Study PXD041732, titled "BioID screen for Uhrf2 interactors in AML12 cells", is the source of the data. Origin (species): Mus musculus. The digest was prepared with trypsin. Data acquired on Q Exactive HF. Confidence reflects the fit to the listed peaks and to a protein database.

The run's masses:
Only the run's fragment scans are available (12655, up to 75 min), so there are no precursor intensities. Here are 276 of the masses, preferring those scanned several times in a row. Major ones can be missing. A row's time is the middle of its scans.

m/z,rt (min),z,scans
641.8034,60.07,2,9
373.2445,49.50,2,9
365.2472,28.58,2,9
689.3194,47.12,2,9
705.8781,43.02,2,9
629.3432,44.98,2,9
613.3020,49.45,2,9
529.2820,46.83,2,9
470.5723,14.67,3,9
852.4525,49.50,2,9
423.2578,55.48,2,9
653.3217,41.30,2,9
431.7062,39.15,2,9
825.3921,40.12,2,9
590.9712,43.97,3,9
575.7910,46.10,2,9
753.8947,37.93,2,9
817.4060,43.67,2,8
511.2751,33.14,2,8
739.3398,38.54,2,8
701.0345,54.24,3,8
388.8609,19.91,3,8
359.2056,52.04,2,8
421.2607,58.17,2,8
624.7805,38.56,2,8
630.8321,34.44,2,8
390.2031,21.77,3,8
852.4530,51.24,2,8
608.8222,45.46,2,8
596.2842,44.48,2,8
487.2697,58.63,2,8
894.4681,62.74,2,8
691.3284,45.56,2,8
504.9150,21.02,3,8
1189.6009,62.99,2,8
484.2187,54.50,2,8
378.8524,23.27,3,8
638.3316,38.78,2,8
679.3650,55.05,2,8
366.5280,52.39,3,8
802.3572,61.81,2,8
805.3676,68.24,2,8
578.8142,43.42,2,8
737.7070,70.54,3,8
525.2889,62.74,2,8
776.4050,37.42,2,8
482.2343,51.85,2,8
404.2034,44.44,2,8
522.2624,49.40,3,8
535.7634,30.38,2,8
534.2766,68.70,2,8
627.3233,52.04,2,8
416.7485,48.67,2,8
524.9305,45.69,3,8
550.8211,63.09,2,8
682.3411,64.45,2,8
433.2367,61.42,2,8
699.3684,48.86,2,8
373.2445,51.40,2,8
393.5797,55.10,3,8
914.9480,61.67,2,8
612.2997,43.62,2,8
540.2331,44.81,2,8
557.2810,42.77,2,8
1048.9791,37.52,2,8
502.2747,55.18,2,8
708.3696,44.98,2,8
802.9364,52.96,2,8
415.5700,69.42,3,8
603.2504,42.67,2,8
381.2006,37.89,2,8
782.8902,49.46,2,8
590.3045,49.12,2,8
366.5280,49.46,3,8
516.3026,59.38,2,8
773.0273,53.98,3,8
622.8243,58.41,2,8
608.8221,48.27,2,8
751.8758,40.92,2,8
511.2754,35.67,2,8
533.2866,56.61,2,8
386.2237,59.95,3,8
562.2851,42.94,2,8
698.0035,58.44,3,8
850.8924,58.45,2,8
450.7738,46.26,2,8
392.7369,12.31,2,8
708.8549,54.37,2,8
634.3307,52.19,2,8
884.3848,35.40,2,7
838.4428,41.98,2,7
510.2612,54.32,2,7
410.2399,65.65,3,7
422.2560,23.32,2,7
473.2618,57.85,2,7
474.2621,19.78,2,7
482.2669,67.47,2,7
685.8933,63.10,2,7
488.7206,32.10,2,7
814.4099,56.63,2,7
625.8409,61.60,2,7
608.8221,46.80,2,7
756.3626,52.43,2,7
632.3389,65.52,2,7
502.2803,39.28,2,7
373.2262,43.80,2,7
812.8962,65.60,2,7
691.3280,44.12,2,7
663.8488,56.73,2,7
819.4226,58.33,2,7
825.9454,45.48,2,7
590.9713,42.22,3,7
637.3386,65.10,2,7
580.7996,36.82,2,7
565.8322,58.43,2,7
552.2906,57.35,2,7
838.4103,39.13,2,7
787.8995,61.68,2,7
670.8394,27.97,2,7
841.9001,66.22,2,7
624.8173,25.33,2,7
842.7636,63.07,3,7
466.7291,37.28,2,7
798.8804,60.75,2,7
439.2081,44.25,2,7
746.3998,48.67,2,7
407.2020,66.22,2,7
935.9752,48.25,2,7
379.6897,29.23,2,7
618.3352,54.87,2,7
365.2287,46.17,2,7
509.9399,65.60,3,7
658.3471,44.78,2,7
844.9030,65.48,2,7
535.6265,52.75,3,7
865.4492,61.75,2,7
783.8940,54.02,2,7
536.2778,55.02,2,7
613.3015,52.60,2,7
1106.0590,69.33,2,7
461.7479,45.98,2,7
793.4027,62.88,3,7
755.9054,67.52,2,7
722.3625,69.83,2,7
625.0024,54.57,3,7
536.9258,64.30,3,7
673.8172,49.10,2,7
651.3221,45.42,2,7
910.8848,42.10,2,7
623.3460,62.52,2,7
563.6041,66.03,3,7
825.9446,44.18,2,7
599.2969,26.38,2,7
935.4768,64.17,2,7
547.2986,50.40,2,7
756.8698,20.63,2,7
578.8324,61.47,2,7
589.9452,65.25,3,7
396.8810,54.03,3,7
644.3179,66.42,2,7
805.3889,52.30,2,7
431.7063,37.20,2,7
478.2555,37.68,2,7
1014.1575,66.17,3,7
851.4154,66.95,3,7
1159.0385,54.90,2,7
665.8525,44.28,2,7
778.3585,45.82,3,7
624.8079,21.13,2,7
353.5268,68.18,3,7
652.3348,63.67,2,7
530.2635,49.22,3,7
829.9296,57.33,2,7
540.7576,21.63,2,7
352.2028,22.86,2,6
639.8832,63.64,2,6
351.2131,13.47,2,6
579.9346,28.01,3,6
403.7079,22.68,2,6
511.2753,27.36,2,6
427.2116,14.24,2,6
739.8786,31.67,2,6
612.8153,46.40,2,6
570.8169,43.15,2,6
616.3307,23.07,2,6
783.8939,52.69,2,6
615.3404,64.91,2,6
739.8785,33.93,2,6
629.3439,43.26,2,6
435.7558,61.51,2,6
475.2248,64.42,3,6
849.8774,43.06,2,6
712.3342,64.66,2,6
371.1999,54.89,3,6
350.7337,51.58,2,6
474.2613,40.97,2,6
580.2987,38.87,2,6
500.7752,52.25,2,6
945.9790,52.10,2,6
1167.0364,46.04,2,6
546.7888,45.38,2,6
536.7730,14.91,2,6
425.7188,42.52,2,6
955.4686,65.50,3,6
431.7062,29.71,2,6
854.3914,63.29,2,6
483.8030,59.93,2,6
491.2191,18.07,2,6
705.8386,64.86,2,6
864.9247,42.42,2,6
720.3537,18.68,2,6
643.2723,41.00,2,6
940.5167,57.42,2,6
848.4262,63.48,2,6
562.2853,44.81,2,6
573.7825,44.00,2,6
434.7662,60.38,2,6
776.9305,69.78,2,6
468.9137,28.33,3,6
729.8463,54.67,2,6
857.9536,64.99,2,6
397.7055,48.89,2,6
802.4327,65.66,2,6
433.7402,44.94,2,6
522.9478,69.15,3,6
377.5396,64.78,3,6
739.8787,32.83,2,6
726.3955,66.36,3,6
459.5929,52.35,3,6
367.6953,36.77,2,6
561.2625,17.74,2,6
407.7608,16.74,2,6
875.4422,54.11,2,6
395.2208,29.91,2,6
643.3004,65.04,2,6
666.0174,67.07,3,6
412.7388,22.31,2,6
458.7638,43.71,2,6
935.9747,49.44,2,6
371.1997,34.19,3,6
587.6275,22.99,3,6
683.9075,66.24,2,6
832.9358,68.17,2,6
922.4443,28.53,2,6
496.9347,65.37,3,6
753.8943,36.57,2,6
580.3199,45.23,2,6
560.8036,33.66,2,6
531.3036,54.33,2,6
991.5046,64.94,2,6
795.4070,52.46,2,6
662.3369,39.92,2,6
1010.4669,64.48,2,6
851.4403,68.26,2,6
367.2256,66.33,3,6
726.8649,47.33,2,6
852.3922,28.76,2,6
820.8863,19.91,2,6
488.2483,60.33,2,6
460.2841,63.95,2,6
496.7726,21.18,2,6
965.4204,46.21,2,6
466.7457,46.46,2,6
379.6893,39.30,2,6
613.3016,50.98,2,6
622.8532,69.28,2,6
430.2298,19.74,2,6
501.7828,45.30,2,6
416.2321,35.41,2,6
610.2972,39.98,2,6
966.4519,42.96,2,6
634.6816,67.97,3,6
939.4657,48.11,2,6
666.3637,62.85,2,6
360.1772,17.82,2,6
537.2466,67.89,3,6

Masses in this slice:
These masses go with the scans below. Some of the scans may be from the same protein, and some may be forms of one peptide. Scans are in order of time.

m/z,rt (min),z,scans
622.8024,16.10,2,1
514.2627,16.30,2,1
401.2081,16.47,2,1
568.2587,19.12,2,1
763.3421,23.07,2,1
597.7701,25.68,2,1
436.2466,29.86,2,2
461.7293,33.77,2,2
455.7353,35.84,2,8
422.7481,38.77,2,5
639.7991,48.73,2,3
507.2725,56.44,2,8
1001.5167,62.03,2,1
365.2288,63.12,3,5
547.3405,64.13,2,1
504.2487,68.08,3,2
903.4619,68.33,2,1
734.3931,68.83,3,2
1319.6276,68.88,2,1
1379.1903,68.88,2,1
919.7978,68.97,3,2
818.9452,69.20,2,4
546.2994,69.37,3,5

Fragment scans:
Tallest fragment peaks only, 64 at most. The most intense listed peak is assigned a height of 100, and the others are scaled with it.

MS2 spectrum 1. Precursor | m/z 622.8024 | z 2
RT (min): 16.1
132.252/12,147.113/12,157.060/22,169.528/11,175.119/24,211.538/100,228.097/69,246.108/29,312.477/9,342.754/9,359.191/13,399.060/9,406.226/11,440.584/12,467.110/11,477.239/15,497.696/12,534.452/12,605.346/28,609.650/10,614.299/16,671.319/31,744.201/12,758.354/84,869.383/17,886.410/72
Matched peaks: 175.12 y1, 477.24 y4, 614.30 y5, 671.32 y6, 758.35 y7, 886.41 y8, 246.11 b3, 359.19 b4, 869.38 y8-17, 157.06 b2-18, 228.10 b3-18
Peptide: SSALQSGHSSQR
Probability: 0.99
Protein: AF4/FMR2 family member 4 (Aff4, Q9ESC8)

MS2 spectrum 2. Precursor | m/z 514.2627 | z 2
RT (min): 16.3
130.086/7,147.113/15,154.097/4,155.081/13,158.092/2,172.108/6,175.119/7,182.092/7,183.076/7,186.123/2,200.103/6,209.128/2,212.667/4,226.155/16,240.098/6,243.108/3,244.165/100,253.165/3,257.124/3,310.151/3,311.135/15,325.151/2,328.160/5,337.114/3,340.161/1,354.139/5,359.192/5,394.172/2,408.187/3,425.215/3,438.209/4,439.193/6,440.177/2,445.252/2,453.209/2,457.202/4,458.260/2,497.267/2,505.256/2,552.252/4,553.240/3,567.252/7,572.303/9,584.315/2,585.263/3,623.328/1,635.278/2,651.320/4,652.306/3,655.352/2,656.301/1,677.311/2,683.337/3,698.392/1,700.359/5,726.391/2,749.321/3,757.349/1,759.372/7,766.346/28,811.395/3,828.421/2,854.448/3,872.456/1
Matched peaks: 147.11 y1, 244.17 y2, 359.19 y3, 458.26 y4, 572.30 y5, 700.36 y6, 828.42 y7, 200.10 b2, 328.16 b3, 130.09 y1-17, 226.16 y2-18, 683.34 y6-17, 811.40 y7-17, 182.09 b2-18, 183.08 b2-17, 310.15 b3-18, 311.14 b3-17, 438.21 b4-18, 439.19 b4-17, 552.25 b5-18, 553.24 b5-17, 651.32 b6-18, 652.31 b6-17, 766.35 b7-18, 172.11 a2, 505.26 precursor-18^2, 243.11 internal-QN, 257.12 internal-QQ, 457.20 internal-QNVD
Peptide: QAQQNVDPK
Probability: 0.99
Protein: G1/S-specific cyclin-D1 (Ccnd1, P25322)
Probable second peptide in the scan: LRGQEAAQR, 2+, precursor 514.78. Ions: 175.12 y1, 445.25 y4, 584.32 b5, 655.35 b6, 726.39 b7, 759.37 y7, 854.45 b8

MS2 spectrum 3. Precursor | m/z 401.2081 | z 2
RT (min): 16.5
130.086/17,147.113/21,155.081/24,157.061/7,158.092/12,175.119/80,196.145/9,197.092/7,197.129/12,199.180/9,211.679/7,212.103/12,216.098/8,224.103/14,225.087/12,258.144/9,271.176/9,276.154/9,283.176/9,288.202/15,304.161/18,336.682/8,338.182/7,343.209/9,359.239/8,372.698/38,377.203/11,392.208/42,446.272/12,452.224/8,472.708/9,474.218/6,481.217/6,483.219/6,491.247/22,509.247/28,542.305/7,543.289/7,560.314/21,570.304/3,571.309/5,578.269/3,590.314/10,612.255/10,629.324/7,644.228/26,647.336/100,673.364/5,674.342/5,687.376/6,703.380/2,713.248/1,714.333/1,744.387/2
Matched peaks: 147.11 y1, 276.15 y2, 377.20 y3, 491.25 y4, 590.31 y5, 647.34 y6, 744.39 y7, 372.70 y7^2, 155.08 b2, 212.10 b3, 130.09 y1-17, 258.14 y2-18, 474.22 y4-17, 629.32 y6-18, 216.10 internal-NT
Peptide: GPGVNTEK
Probability: 0.99
Protein: Zinc finger protein 462 (Znf462, B1AWL2)

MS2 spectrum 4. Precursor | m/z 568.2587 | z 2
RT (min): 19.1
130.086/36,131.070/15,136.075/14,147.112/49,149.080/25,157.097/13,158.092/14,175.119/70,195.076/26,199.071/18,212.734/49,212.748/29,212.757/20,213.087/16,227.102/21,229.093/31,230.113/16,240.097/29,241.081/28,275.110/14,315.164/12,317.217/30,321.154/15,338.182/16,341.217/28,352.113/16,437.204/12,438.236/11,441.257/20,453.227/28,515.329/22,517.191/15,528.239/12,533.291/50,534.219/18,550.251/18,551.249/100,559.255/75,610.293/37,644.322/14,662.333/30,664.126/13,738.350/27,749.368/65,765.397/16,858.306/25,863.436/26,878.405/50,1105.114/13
Matched peaks: 147.11 y1, 317.22 y3, 533.29 y5, 662.33 y6, 749.37 y7, 878.41 y8, 130.09 y1-17, 644.32 y6-18, 240.10 b2-18, 241.08 b2-17, 858.31 b8-18, 230.11 a2, 559.26 precursor-18^2
Peptide: QEESESEGLK
Probability: 0.99
Protein: PR domain zinc finger protein 2 (Prdm2, A2A7B5)

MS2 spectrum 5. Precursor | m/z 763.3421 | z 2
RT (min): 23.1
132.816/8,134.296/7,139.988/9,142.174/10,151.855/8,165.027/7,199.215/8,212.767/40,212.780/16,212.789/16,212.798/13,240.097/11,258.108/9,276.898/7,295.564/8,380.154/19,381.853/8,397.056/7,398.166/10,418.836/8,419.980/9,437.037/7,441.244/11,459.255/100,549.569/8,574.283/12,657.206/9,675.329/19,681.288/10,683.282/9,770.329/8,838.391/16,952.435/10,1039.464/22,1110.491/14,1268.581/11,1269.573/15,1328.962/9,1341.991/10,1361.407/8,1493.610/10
Matched peaks: 459.26 y5, 574.28 y6, 675.33 y7, 838.39 y8, 952.44 y9, 1039.46 y10, 1268.58 y13, 258.11 b2, 441.24 y5-18, 240.10 b2-18, 398.17 b4-18
Peptide: EQGTASNYTDPGGTK
Probability: 0.99
Protein: AF4/FMR2 family member 4 (Aff4, Q9ESC8)

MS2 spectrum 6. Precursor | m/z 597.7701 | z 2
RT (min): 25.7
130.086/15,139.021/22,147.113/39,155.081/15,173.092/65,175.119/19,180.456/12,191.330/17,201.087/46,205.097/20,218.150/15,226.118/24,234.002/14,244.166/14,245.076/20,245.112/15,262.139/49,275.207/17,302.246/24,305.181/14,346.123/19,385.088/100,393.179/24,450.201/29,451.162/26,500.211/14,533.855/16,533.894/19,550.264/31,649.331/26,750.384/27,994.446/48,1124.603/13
Matched peaks: 147.11 y1, 218.15 y2, 305.18 y3, 550.26 y5, 649.33 y6, 750.38 y7, 994.45 y9, 201.09 b2, 130.09 y1-17, 173.09 a2, 346.12 internal-DET
Peptide: AEDETVNMSAK
Probability: 0.99
Protein: Zinc finger protein 518A (Znf518a, B2RRF6)

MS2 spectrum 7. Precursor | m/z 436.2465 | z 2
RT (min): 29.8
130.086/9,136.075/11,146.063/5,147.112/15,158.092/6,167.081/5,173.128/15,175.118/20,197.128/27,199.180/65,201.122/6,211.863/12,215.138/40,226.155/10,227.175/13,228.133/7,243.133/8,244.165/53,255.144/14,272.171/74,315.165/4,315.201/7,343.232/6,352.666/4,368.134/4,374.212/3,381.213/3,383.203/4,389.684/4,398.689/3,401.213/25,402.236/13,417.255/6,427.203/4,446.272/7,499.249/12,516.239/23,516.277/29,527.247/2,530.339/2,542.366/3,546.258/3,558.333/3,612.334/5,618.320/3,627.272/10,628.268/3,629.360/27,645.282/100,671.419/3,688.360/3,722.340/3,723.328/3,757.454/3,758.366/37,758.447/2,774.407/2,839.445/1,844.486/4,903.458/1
Matched peaks: 147.11 y1, 244.17 y2, 315.20 y3, 402.24 y4, 516.28 y5, 629.36 y6, 243.13 b2, 130.09 y1-17, 226.16 y2-18, 499.25 y5-17, 612.33 y6-17, 215.14 a2, 315.17 internal-LNS
Peptide: EILNSAPK
Probability: 0.99
Protein: Zinc finger protein 462 (Znf462, B1AWL2)
Probable second peptide in the scan: LLEDEPR, 2+, precursor 436.23. Ions: 175.12 y1, 227.18 b2, 272.17 y2, 401.21 y3, 516.24 y4, 645.28 y5, 758.37 y6

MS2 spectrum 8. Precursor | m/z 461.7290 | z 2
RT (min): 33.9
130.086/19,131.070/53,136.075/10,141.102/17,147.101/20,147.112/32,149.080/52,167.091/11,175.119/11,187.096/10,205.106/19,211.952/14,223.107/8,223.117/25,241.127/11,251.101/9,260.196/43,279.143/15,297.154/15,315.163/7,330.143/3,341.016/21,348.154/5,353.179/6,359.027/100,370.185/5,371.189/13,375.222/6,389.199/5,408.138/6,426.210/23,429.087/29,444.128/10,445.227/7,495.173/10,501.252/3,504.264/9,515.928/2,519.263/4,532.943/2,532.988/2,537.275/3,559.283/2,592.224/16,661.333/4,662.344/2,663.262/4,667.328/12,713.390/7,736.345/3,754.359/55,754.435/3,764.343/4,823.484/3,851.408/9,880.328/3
Matched peaks: 147.11 y1, 260.20 y2, 375.22 y3, 504.26 y4, 667.33 y5, 754.36 y6, 851.41 y7, 426.21 y7^2, 663.26 b6, 130.09 y1-17, 736.35 y6-18, 141.10 a2, 330.14 internal-PSY-18, 348.15 internal-PSY, 408.14 internal-YED, 495.17 internal-SYED, 592.22 internal-PSYED, 136.08 imm(Y)
Peptide: APSYEDLK
Probability: 0.99
Protein: Zinc finger protein 462 (Znf462, B1AWL2)

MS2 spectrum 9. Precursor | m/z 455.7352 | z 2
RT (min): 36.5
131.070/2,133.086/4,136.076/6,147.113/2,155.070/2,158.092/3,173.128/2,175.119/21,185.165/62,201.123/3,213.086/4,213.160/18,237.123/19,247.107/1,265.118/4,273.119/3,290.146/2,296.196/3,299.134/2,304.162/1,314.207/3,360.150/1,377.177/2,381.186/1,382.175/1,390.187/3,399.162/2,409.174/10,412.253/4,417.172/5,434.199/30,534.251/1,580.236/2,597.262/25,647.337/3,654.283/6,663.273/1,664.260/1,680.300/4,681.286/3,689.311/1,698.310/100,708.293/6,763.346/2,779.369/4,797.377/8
Matched peaks: 175.12 y1, 290.15 y2, 377.18 y3, 434.20 y4, 597.26 y5, 299.13 y5^2, 698.31 y6, 797.38 y7, 213.16 b2, 314.21 b3, 158.09 y1-17, 273.12 y2-17, 360.15 y3-17, 417.17 y4-17, 580.24 y5-17, 680.30 y6-18, 681.29 y6-17, 779.37 y7-18, 390.19 y7-18^2, 296.20 b3-18, 185.17 a2, 173.13 internal-VT-28, 201.12 internal-VT, 237.12 internal-TY-28, 247.11 internal-TY-18, 265.12 internal-TY, 409.17 internal-TYGS, 136.08 imm(Y)
Peptide: LVTYGSDR
Probability: 0.99
Protein: Propionyl-CoA carboxylase alpha chain, mitochondrial (Pcca, Q91ZA3)

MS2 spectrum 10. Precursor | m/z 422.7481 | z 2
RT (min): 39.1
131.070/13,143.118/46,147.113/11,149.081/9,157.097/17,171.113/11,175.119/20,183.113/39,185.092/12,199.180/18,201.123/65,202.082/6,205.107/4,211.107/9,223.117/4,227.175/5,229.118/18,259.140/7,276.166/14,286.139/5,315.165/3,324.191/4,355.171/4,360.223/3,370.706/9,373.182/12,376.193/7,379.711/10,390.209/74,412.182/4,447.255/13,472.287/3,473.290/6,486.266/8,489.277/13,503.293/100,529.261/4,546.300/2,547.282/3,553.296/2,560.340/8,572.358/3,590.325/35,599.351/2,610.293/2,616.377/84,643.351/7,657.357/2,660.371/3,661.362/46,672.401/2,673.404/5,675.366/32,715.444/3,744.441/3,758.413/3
Matched peaks: 175.12 y1, 276.17 y2, 390.21 y3, 503.29 y4, 616.38 y5, 715.44 y6, 229.12 b2, 259.14 y2-17, 373.18 y3-17, 486.27 y4-17, 599.35 y5-17, 211.11 b2-18, 324.19 b3-18, 201.12 a2, 199.18 internal-II-28, 227.18 internal-II
Peptide: EVIINTR
Probability: 0.99
Protein: Propionyl-CoA carboxylase alpha chain, mitochondrial (Pcca, Q91ZA3)

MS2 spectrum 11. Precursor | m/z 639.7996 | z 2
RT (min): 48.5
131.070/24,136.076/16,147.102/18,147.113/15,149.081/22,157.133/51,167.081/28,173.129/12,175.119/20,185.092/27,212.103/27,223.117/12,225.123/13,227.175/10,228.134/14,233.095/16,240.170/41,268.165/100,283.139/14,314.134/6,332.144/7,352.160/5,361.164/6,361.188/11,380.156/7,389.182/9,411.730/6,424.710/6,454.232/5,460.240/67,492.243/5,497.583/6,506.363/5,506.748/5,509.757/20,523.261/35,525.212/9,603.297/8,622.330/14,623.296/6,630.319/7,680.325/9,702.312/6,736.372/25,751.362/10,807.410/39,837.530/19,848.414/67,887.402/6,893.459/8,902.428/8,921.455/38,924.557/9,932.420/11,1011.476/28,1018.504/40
Matched peaks: 175.12 y1, 523.26 y4, 622.33 y5, 736.37 y6, 807.41 y7, 921.46 y8, 1018.50 y9, 509.76 y9^2, 525.21 b5-18, 233.10 a2, 283.14 internal-PNA
Peptide: EMPNANVSNFR
Probability: 0.99
Protein: Zinc finger protein 462 (Znf462, B1AWL2)

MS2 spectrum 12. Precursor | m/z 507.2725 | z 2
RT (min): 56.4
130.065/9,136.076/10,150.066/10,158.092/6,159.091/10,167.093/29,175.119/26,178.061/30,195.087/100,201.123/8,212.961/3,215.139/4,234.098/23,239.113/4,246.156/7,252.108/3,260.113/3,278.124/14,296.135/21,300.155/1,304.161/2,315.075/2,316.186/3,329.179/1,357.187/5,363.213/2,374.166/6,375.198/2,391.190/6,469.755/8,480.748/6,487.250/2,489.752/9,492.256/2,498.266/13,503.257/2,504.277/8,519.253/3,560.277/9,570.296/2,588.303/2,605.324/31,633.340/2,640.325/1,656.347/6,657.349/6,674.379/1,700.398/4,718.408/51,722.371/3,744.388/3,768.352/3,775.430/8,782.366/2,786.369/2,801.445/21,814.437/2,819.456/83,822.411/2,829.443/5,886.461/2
Matched peaks: 175.12 y1, 304.16 y2, 391.19 y3, 504.28 y4, 605.32 y5, 718.41 y6, 819.46 y7, 195.09 b2, 296.14 b3, 158.09 y1-17, 374.17 y3-17, 487.25 y4-17, 588.30 y5-17, 700.40 y6-18, 801.45 y7-18, 469.76 y8-18^2, 278.12 b3-18, 492.26 b5-18, 167.09 a2, 498.27 precursor-18^2, 201.12 internal-LS, 215.14 internal-TL, 239.11 internal-HT, 316.19 internal-TLT
Peptide: GHTLTLSER
Probability: 0.99
Protein: Propionyl-CoA carboxylase alpha chain, mitochondrial (Pcca, Q91ZA3)

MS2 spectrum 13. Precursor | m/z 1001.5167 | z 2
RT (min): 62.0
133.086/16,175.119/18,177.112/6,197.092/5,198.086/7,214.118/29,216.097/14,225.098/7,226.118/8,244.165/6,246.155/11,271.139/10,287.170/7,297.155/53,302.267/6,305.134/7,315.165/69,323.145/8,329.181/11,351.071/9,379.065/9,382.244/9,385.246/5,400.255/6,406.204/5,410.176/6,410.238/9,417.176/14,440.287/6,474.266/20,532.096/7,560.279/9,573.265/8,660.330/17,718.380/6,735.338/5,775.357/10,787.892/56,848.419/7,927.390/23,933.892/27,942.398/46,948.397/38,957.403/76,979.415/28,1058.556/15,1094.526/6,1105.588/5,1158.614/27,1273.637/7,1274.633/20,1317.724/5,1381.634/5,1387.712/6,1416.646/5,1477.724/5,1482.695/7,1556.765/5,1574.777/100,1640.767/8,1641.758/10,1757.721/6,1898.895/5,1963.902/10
Matched peaks: 175.12 y1, 474.27 y4, 660.33 y6, 775.36 y7, 1158.61 y11, 1273.64 y12, 1477.72 y14, 1574.78 y15, 787.89 y15^2, 214.12 b2, 315.17 b3, 1556.77 y15-18, 197.09 b2-17, 297.16 b3-18, 410.24 b4-18, 1640.77 b16-17, 287.17 a3, 198.09 internal-NT-18, 216.10 internal-NT, 329.18 internal-NTI, 417.18 internal-PGFD, 573.27 internal-PGFDGV, 1641.76 b16-17+i
Peptide: VNTIPGFDGVVKDADEAVR
Probability: 0.99
Protein: Propionyl-CoA carboxylase alpha chain, mitochondrial (Pcca, Q91ZA3)

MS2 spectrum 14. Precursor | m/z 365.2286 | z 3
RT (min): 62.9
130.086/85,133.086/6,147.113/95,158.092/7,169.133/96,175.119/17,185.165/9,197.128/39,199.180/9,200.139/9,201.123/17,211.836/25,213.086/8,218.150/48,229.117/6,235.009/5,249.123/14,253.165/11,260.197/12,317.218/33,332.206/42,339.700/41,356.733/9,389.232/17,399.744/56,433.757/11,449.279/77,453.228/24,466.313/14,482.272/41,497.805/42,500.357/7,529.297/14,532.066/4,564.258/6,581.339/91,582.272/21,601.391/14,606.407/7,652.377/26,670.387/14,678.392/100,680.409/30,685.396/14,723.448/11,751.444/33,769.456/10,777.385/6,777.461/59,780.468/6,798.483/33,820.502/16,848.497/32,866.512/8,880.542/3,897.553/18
Matched peaks: 147.11 y1, 218.15 y2, 317.22 y3, 529.30 y5, 685.40 y6, 798.48 y7, 399.74 y7^2, 897.55 y8, 449.28 y8^2, 497.81 y9^2, 332.21 y9^3, 197.13 b2, 777.46 b7, 389.23 b7^2, 130.09 y1-17, 200.14 y2-18, 201.12 y2-17, 780.47 y7-18, 169.13 a2, 213.09 internal-PD, 466.31 internal-PVIR, 482.27 internal-IRPD, 678.39 internal-PVIRPD
Peptide: VPVIRPDVAK
Probability: 0.99
Protein: Propionyl-CoA carboxylase alpha chain, mitochondrial (Pcca, Q91ZA3)

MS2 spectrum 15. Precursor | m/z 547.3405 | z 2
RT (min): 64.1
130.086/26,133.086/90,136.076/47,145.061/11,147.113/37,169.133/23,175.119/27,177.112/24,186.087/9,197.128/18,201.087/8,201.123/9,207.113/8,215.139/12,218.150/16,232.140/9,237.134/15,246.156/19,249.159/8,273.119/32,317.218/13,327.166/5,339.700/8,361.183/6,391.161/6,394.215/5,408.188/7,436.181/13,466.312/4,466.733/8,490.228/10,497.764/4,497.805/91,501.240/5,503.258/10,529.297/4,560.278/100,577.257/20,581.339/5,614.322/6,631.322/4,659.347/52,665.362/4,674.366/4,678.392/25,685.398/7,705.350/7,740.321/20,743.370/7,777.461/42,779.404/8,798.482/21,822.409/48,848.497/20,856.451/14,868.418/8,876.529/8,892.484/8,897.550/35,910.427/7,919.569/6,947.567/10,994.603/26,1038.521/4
The same neutral mass as scan 14, at another charge. Recurring here: that scan's y1, y2, y3, y5, y6, y7, y8 and y9^2.
Matched peaks: 147.11 y1, 218.15 y2, 317.22 y3, 529.30 y5, 685.40 y6, 798.48 y7, 897.55 y8, 994.60 y9, 497.81 y9^2, 197.13 b2, 777.46 b7, 876.53 b8, 947.57 b9, 130.09 y1-17, 201.12 y2-17, 169.13 a2, 919.57 a9, 466.31 internal-PVIR, 678.39 internal-PVIRPD
Peptide: VPVIRPDVAK
Probability: 0.99
Protein: Propionyl-CoA carboxylase alpha chain, mitochondrial (Pcca, Q91ZA3)

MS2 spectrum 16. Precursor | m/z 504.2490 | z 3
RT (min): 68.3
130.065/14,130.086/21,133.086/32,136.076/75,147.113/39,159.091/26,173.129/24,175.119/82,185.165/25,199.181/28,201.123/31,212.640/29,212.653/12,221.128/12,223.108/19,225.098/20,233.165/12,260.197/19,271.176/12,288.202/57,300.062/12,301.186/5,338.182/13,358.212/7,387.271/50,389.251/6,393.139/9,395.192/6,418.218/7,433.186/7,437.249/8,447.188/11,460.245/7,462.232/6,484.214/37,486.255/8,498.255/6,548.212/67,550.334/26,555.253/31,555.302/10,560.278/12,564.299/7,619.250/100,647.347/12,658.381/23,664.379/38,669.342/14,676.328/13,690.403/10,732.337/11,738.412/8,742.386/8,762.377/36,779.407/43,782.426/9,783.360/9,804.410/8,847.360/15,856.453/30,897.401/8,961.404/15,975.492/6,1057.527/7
Matched peaks: 175.12 y1, 288.20 y2, 387.27 y3, 550.33 y4, 664.38 y5, 779.41 y6, 433.19 b3, 548.21 b4, 619.25 b5, 732.34 b6, 847.36 b7, 961.40 b8, 271.18 y2-17, 647.35 y5-17, 762.38 y6-17, 484.21 b4-64, 555.25 b5-64, 783.36 b7-64, 897.40 b8-64, 393.14 internal-DNY, 136.08 imm(Y)
Peptide: RM[Oxidation]EDALDNYVIR
Probability: 0.99
Protein: Propionyl-CoA carboxylase alpha chain, mitochondrial (Pcca, Q91ZA3)

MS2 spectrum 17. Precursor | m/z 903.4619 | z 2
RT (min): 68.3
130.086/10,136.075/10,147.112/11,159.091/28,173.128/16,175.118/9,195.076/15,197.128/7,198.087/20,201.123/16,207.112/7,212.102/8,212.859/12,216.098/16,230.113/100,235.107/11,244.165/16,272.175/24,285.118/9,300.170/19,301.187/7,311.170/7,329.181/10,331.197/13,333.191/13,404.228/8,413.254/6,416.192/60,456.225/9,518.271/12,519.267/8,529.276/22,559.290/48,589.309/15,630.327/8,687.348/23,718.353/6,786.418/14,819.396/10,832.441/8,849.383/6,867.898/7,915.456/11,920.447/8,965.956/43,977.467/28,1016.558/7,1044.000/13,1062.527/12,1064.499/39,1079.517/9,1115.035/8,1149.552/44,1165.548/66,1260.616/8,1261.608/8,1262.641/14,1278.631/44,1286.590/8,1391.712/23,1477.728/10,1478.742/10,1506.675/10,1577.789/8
Matched peaks: 147.11 y1, 244.17 y2, 331.20 y3, 559.29 y5, 630.33 y6, 687.35 y7, 786.42 y8, 915.46 y9, 1062.53 y10, 1149.55 y11, 1262.64 y12, 1477.73 y14, 216.10 b3, 329.18 b4, 130.09 y1-17, 198.09 b3-18, 311.17 b4-18, 301.19 a4, 1478.74 y14+i
Peptide: GSALSQLSFEVGAPMSPK
Probability: 0.99
Protein: Zinc finger protein 462 (Znf462, B1AWL2)

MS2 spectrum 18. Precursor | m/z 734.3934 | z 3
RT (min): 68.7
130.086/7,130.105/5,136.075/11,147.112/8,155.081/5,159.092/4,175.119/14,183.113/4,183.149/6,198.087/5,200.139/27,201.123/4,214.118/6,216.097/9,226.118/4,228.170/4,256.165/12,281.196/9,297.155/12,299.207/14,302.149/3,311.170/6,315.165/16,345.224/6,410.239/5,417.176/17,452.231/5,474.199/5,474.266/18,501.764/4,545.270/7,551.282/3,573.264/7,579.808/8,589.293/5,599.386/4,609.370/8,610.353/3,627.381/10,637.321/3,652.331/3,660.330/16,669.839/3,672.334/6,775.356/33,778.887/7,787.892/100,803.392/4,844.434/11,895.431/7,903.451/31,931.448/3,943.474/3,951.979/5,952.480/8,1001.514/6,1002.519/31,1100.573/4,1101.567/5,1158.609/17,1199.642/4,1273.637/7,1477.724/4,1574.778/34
Relative to scan 13, this peptide measures about 199.14 Da heavier. The peaks in common include scan 13's y4, y6, y7, y11, y12, y14, y15 and y15^2.
Matched peaks: 175.12 y1, 345.22 y3, 474.27 y4, 589.29 y5, 660.33 y6, 775.36 y7, 903.45 y8, 452.23 y8^2, 1002.52 y9, 501.76 y9^2, 1158.61 y11, 579.81 y11^2, 1273.64 y12, 637.32 y12^2, 1477.72 y14, 1574.78 y15, 787.89 y15^2, 844.43 y16^2, 951.98 y18^2, 1001.51 y19^2, 200.14 b2, 299.21 b3, 627.38 b6, 1100.57 b11, 1199.64 b12, 778.89 y15-18^2, 943.47 y18-17^2, 183.11 b2-17, 281.20 b3-18, 609.37 b6-18, 610.35 b6-17, 599.39 a6, 155.08 internal-PG, 198.09 internal-NT-18, 214.12 internal-VN, 216.10 internal-NT, 228.17 internal-KV, 256.17 internal-GVV, 297.16 internal-VNT-18, 302.15 internal-PGF, 315.17 internal-VNT, 417.18 internal-PGFD, 474.20 internal-PGFDG, 573.26 internal-PGFDGV, 952.48 y18^2+i
Peptide: AKVNTIPGFDGVVKDADEAVR
Probability: 0.99
Protein: Propionyl-CoA carboxylase alpha chain, mitochondrial (Pcca, Q91ZA3)

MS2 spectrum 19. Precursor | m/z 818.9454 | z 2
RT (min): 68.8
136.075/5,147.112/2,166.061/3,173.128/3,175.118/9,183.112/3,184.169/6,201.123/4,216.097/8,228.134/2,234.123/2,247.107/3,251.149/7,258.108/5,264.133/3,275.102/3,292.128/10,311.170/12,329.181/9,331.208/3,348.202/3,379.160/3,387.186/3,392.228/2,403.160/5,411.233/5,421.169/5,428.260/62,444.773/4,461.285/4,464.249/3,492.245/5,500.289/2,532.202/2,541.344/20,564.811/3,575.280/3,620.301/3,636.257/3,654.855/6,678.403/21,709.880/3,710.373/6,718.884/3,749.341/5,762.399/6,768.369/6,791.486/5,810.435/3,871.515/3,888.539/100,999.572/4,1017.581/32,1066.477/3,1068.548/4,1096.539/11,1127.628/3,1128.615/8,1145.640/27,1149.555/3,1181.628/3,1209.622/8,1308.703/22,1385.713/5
Matched peaks: 175.12 y1, 331.21 y3, 428.26 y4, 541.34 y5, 678.40 y6, 791.49 y7, 888.54 y8, 444.77 y8^2, 1017.58 y9, 1145.64 y10, 1308.70 y11, 654.86 y11^2, 718.88 y12^2, 762.40 y13^2, 201.12 b2, 329.18 b3, 492.25 b4, 620.30 b5, 749.34 b6, 1096.54 b9, 1209.62 b10, 411.23 y4-17, 871.52 y8-17, 999.57 y9-18, 500.29 y9-18^2, 1127.63 y10-18, 1128.62 y10-17, 564.81 y10-17^2, 709.88 y12-18^2, 710.37 y12-17^2, 183.11 b2-18, 311.17 b3-18, 173.13 a2, 464.25 a4, 1068.55 a9, 1181.63 a10, 810.44 precursor-17^2, 216.10 internal-SQ, 251.15 internal-IH, 258.11 internal-QE, 264.13 internal-QY-28, 292.13 internal-QY, 348.20 internal-PIH, 379.16 internal-SQY, 403.16 internal-YQE-18, 421.17 internal-YQE, 461.29 internal-PIHL, 136.08 imm(Y)
Peptide: LSQYQEPIHLPGVR
Probability: 0.99
Protein: Propionyl-CoA carboxylase alpha chain, mitochondrial (Pcca, Q91ZA3)

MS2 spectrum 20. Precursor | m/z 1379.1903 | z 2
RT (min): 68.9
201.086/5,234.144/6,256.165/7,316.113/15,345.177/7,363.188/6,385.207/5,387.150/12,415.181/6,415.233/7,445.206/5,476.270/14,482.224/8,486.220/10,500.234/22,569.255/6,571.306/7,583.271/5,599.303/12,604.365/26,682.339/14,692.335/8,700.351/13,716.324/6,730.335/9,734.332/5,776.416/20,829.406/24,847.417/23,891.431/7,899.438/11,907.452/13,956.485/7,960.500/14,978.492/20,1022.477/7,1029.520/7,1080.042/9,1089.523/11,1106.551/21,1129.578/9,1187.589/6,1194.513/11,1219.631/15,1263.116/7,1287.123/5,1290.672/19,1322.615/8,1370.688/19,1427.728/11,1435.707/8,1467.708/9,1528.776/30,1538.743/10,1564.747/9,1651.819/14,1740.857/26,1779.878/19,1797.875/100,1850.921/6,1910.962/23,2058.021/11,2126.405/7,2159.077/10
Matched peaks: 234.14 y2, 363.19 y3, 476.27 y4, 604.37 y5, 776.42 y7, 907.45 y8, 978.49 y9, 1106.55 y10, 1219.63 y11, 1290.67 y12, 1427.73 y13, 1528.78 y14, 1740.86 y16, 1797.88 y17, 899.44 y17^2, 1910.96 y18, 2058.02 y19, 1029.52 y19^2, 2159.08 y20, 1080.04 y20^2, 1129.58 y21^2, 1287.12 y24^2, 256.17 b3, 385.21 b4, 500.23 b5, 599.30 b6, 700.35 b7, 847.42 b8, 960.50 b9, 1467.71 b14, 1538.74 b15, 1651.82 b16, 1779.88 b17, 1850.92 b18, 345.18 y3-18, 1089.52 y10-17, 482.22 b5-18, 682.34 b7-18, 829.41 b8-18, 571.31 a6, 1370.69 precursor-17^2, 201.09 internal-AE, 316.11 internal-AED, 387.15 internal-AAED, 415.18 internal-AEDV, 415.23 internal-FIGP
Peptide: LAAEDVTFIGPDTHAIQAMGDKIESK
Probability: 0.99
Protein: Propionyl-CoA carboxylase alpha chain, mitochondrial (Pcca, Q91ZA3)

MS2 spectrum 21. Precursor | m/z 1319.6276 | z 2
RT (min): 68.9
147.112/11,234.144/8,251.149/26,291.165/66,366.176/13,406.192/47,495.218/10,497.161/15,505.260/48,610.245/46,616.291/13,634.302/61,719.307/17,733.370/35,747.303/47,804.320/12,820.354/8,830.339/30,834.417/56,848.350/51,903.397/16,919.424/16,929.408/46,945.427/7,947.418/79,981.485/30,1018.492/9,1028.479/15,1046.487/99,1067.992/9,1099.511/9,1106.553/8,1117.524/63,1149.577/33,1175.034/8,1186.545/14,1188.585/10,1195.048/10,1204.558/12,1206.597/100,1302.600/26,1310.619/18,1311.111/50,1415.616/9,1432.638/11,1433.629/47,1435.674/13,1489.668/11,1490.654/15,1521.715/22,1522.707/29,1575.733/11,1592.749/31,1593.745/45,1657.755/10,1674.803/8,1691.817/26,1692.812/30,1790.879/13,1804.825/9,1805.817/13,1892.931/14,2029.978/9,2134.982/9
Matched peaks: 147.11 y1, 234.14 y2, 291.17 y3, 406.19 y4, 505.26 y5, 634.30 y6, 733.37 y7, 834.42 y8, 981.49 y9, 1149.58 y11, 1206.60 y12, 1521.72 y15, 1592.75 y16, 1691.82 y17, 1790.88 y18, 251.15 b2, 366.18 b3, 495.22 b4, 610.25 b5, 747.30 b6, 848.35 b7, 947.42 b8, 1046.49 b9, 1117.52 b10, 1204.56 b11, 1432.64 b13, 1489.67 b14, 1657.76 b16, 1804.83 b17, 616.29 y6-18, 1188.59 y12-18, 1575.73 y16-17, 1674.80 y17-17, 830.34 b7-18, 929.41 b8-18, 1028.48 b9-18, 1099.51 b10-18, 1186.55 b11-18, 1415.62 b13-17, 719.31 a6, 820.35 a7, 919.42 a8, 1018.49 a9, 1310.62 precursor-18^2, 1311.11 precursor-17^2, 497.16 internal-HDED, 1522.71 y15+i, 1593.75 y16+i, 1692.81 y17+i, 1805.82 b17+i
Peptide: LHDEDHTVVASNNGPAFTVEVDGSK
Probability: 0.99
Protein: Propionyl-CoA carboxylase alpha chain, mitochondrial (Pcca, Q91ZA3)

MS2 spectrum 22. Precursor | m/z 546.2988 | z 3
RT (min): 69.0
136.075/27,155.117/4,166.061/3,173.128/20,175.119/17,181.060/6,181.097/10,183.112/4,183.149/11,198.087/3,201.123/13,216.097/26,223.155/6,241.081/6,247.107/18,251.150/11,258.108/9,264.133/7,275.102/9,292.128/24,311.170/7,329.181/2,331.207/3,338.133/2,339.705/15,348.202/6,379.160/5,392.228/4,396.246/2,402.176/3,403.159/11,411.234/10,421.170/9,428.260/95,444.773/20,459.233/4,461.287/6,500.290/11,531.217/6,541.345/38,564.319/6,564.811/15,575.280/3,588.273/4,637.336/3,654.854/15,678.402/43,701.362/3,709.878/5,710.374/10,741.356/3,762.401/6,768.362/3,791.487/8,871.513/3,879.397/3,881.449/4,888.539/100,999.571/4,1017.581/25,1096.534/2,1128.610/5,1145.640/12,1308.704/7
The same neutral mass as scan 19, at another charge and at about the same time. Recurring here: that scan's y7, y8, y8^2, y9, y10, y11, y11^2 and y13^2.
Matched peaks: 175.12 y1, 331.21 y3, 428.26 y4, 541.35 y5, 678.40 y6, 339.71 y6^2, 791.49 y7, 396.25 y7^2, 888.54 y8, 444.77 y8^2, 1017.58 y9, 1145.64 y10, 1308.70 y11, 654.85 y11^2, 762.40 y13^2, 201.12 b2, 329.18 b3, 1096.53 b9, 411.23 y4-17, 871.51 y8-17, 999.57 y9-18, 500.29 y9-18^2, 1128.61 y10-17, 564.32 y10-18^2, 564.81 y10-17^2, 709.88 y12-18^2, 710.37 y12-17^2, 183.11 b2-18, 311.17 b3-18, 173.13 a2, 198.09 internal-SQ-18, 216.10 internal-SQ, 223.16 internal-IH-28, 251.15 internal-IH, 258.11 internal-QE, 264.13 internal-QY-28, 292.13 internal-QY, 348.20 internal-PIH, 379.16 internal-SQY, 403.16 internal-YQE-18, 421.17 internal-YQE, 461.29 internal-PIHL, 136.08 imm(Y)
Peptide: LSQYQEPIHLPGVR
Probability: 0.99
Protein: Propionyl-CoA carboxylase alpha chain, mitochondrial (Pcca, Q91ZA3)

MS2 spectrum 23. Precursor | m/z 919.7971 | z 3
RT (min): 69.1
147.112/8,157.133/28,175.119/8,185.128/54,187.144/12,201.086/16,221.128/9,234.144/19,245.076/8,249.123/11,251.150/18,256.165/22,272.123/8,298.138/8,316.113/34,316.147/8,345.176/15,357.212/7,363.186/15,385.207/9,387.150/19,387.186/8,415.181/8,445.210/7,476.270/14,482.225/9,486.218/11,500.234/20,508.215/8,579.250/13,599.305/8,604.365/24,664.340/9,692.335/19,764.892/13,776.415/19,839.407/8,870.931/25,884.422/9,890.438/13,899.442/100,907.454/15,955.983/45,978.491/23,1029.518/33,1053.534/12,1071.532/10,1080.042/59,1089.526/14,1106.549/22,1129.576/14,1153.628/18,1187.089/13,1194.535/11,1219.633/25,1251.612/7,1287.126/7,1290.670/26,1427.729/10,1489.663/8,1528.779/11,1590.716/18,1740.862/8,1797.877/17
Same neutral mass as scan 20, in a different charge state and at about the same time. The peaks in common include scan 20's y14, y16, y17, y17^2, y19^2, y20^2, y21^2 and y24^2.
Matched peaks: 147.11 y1, 234.14 y2, 363.19 y3, 476.27 y4, 604.37 y5, 776.42 y7, 907.45 y8, 978.49 y9, 1106.55 y10, 1219.63 y11, 1290.67 y12, 1427.73 y13, 1528.78 y14, 764.89 y14^2, 1740.86 y16, 870.93 y16^2, 1797.88 y17, 899.44 y17^2, 955.98 y18^2, 1029.52 y19^2, 1080.04 y20^2, 1129.58 y21^2, 1187.09 y22^2, 1251.61 y23^2, 1287.13 y24^2, 185.13 b2, 256.17 b3, 385.21 b4, 500.23 b5, 599.31 b6, 345.18 y3-18, 1089.53 y10-17, 1071.53 y20-17^2, 482.23 b5-18, 157.13 a2, 357.21 a4, 201.09 internal-AE, 221.13 internal-TF-28, 245.08 internal-ED, 249.12 internal-TF, 272.12 internal-AAE, 316.11 internal-AED, 387.15 internal-AAED, 415.18 internal-AEDV
Peptide: LAAEDVTFIGPDTHAIQAMGDKIESK
Probability: 0.99
Protein: Propionyl-CoA carboxylase alpha chain, mitochondrial (Pcca, Q91ZA3)

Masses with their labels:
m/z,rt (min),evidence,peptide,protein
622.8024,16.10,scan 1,SSALQSGHSSQR,Aff4
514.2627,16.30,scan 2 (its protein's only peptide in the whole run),QAQQNVDPK,Ccnd1 (rests on one peptide)
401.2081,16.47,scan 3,GPGVNTEK,Znf462
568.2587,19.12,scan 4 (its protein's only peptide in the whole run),QEESESEGLK,Prdm2 (rests on one peptide)
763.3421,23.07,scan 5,EQGTASNYTDPGGTK,Aff4
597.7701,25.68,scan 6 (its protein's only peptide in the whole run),AEDETVNMSAK,Znf518a (rests on one peptide)
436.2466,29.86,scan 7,EILNSAPK,Znf462
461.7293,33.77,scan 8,APSYEDLK,Znf462
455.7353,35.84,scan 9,LVTYGSDR,Pcca
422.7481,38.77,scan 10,EVIINTR,Pcca
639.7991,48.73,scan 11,EMPNANVSNFR,Znf462
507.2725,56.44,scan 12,GHTLTLSER,Pcca
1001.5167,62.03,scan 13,VNTIPGFDGVVKDADEAVR,Pcca
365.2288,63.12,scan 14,VPVIRPDVAK,Pcca
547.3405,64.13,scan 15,VPVIRPDVAK,Pcca
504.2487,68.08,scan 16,RM[Oxidation]EDALDNYVIR,Pcca
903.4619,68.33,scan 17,GSALSQLSFEVGAPMSPK,Znf462
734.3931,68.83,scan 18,AKVNTIPGFDGVVKDADEAVR,Pcca
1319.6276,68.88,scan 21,LHDEDHTVVASNNGPAFTVEVDGSK,Pcca
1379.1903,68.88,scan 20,LAAEDVTFIGPDTHAIQAMGDKIESK,Pcca
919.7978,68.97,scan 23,LAAEDVTFIGPDTHAIQAMGDKIESK,Pcca
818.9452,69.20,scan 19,LSQYQEPIHLPGVR,Pcca
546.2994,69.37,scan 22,LSQYQEPIHLPGVR,Pcca

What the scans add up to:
- Scans 1 and 5: 2 peptides of AF4/FMR2 family member 4 (Aff4, Q9ESC8). These scans cover residues 124-135 and 503-517 of its 1160 residues.
- Scans 3, 7, 8, 11 and 17: 5 peptides of Zinc finger protein 462 (Znf462, B1AWL2). These scans cover residues 13-20, 310-320, 971-978, 1068-1085 and 2394-2401 of its 2495 residues.
- Scans 9, 10, 12, 13, 14, 15, 16, 18, 19, 20, 21, 22 and 23: 10 peptides of Propionyl-CoA carboxylase alpha chain, mitochondrial (Pcca, Q91ZA3). These scans cover residues 152-177, 183-203, 413-426, 448-455, 461-472, 483-489, 510-518, 545-554 and 561-585 of its 724 residues.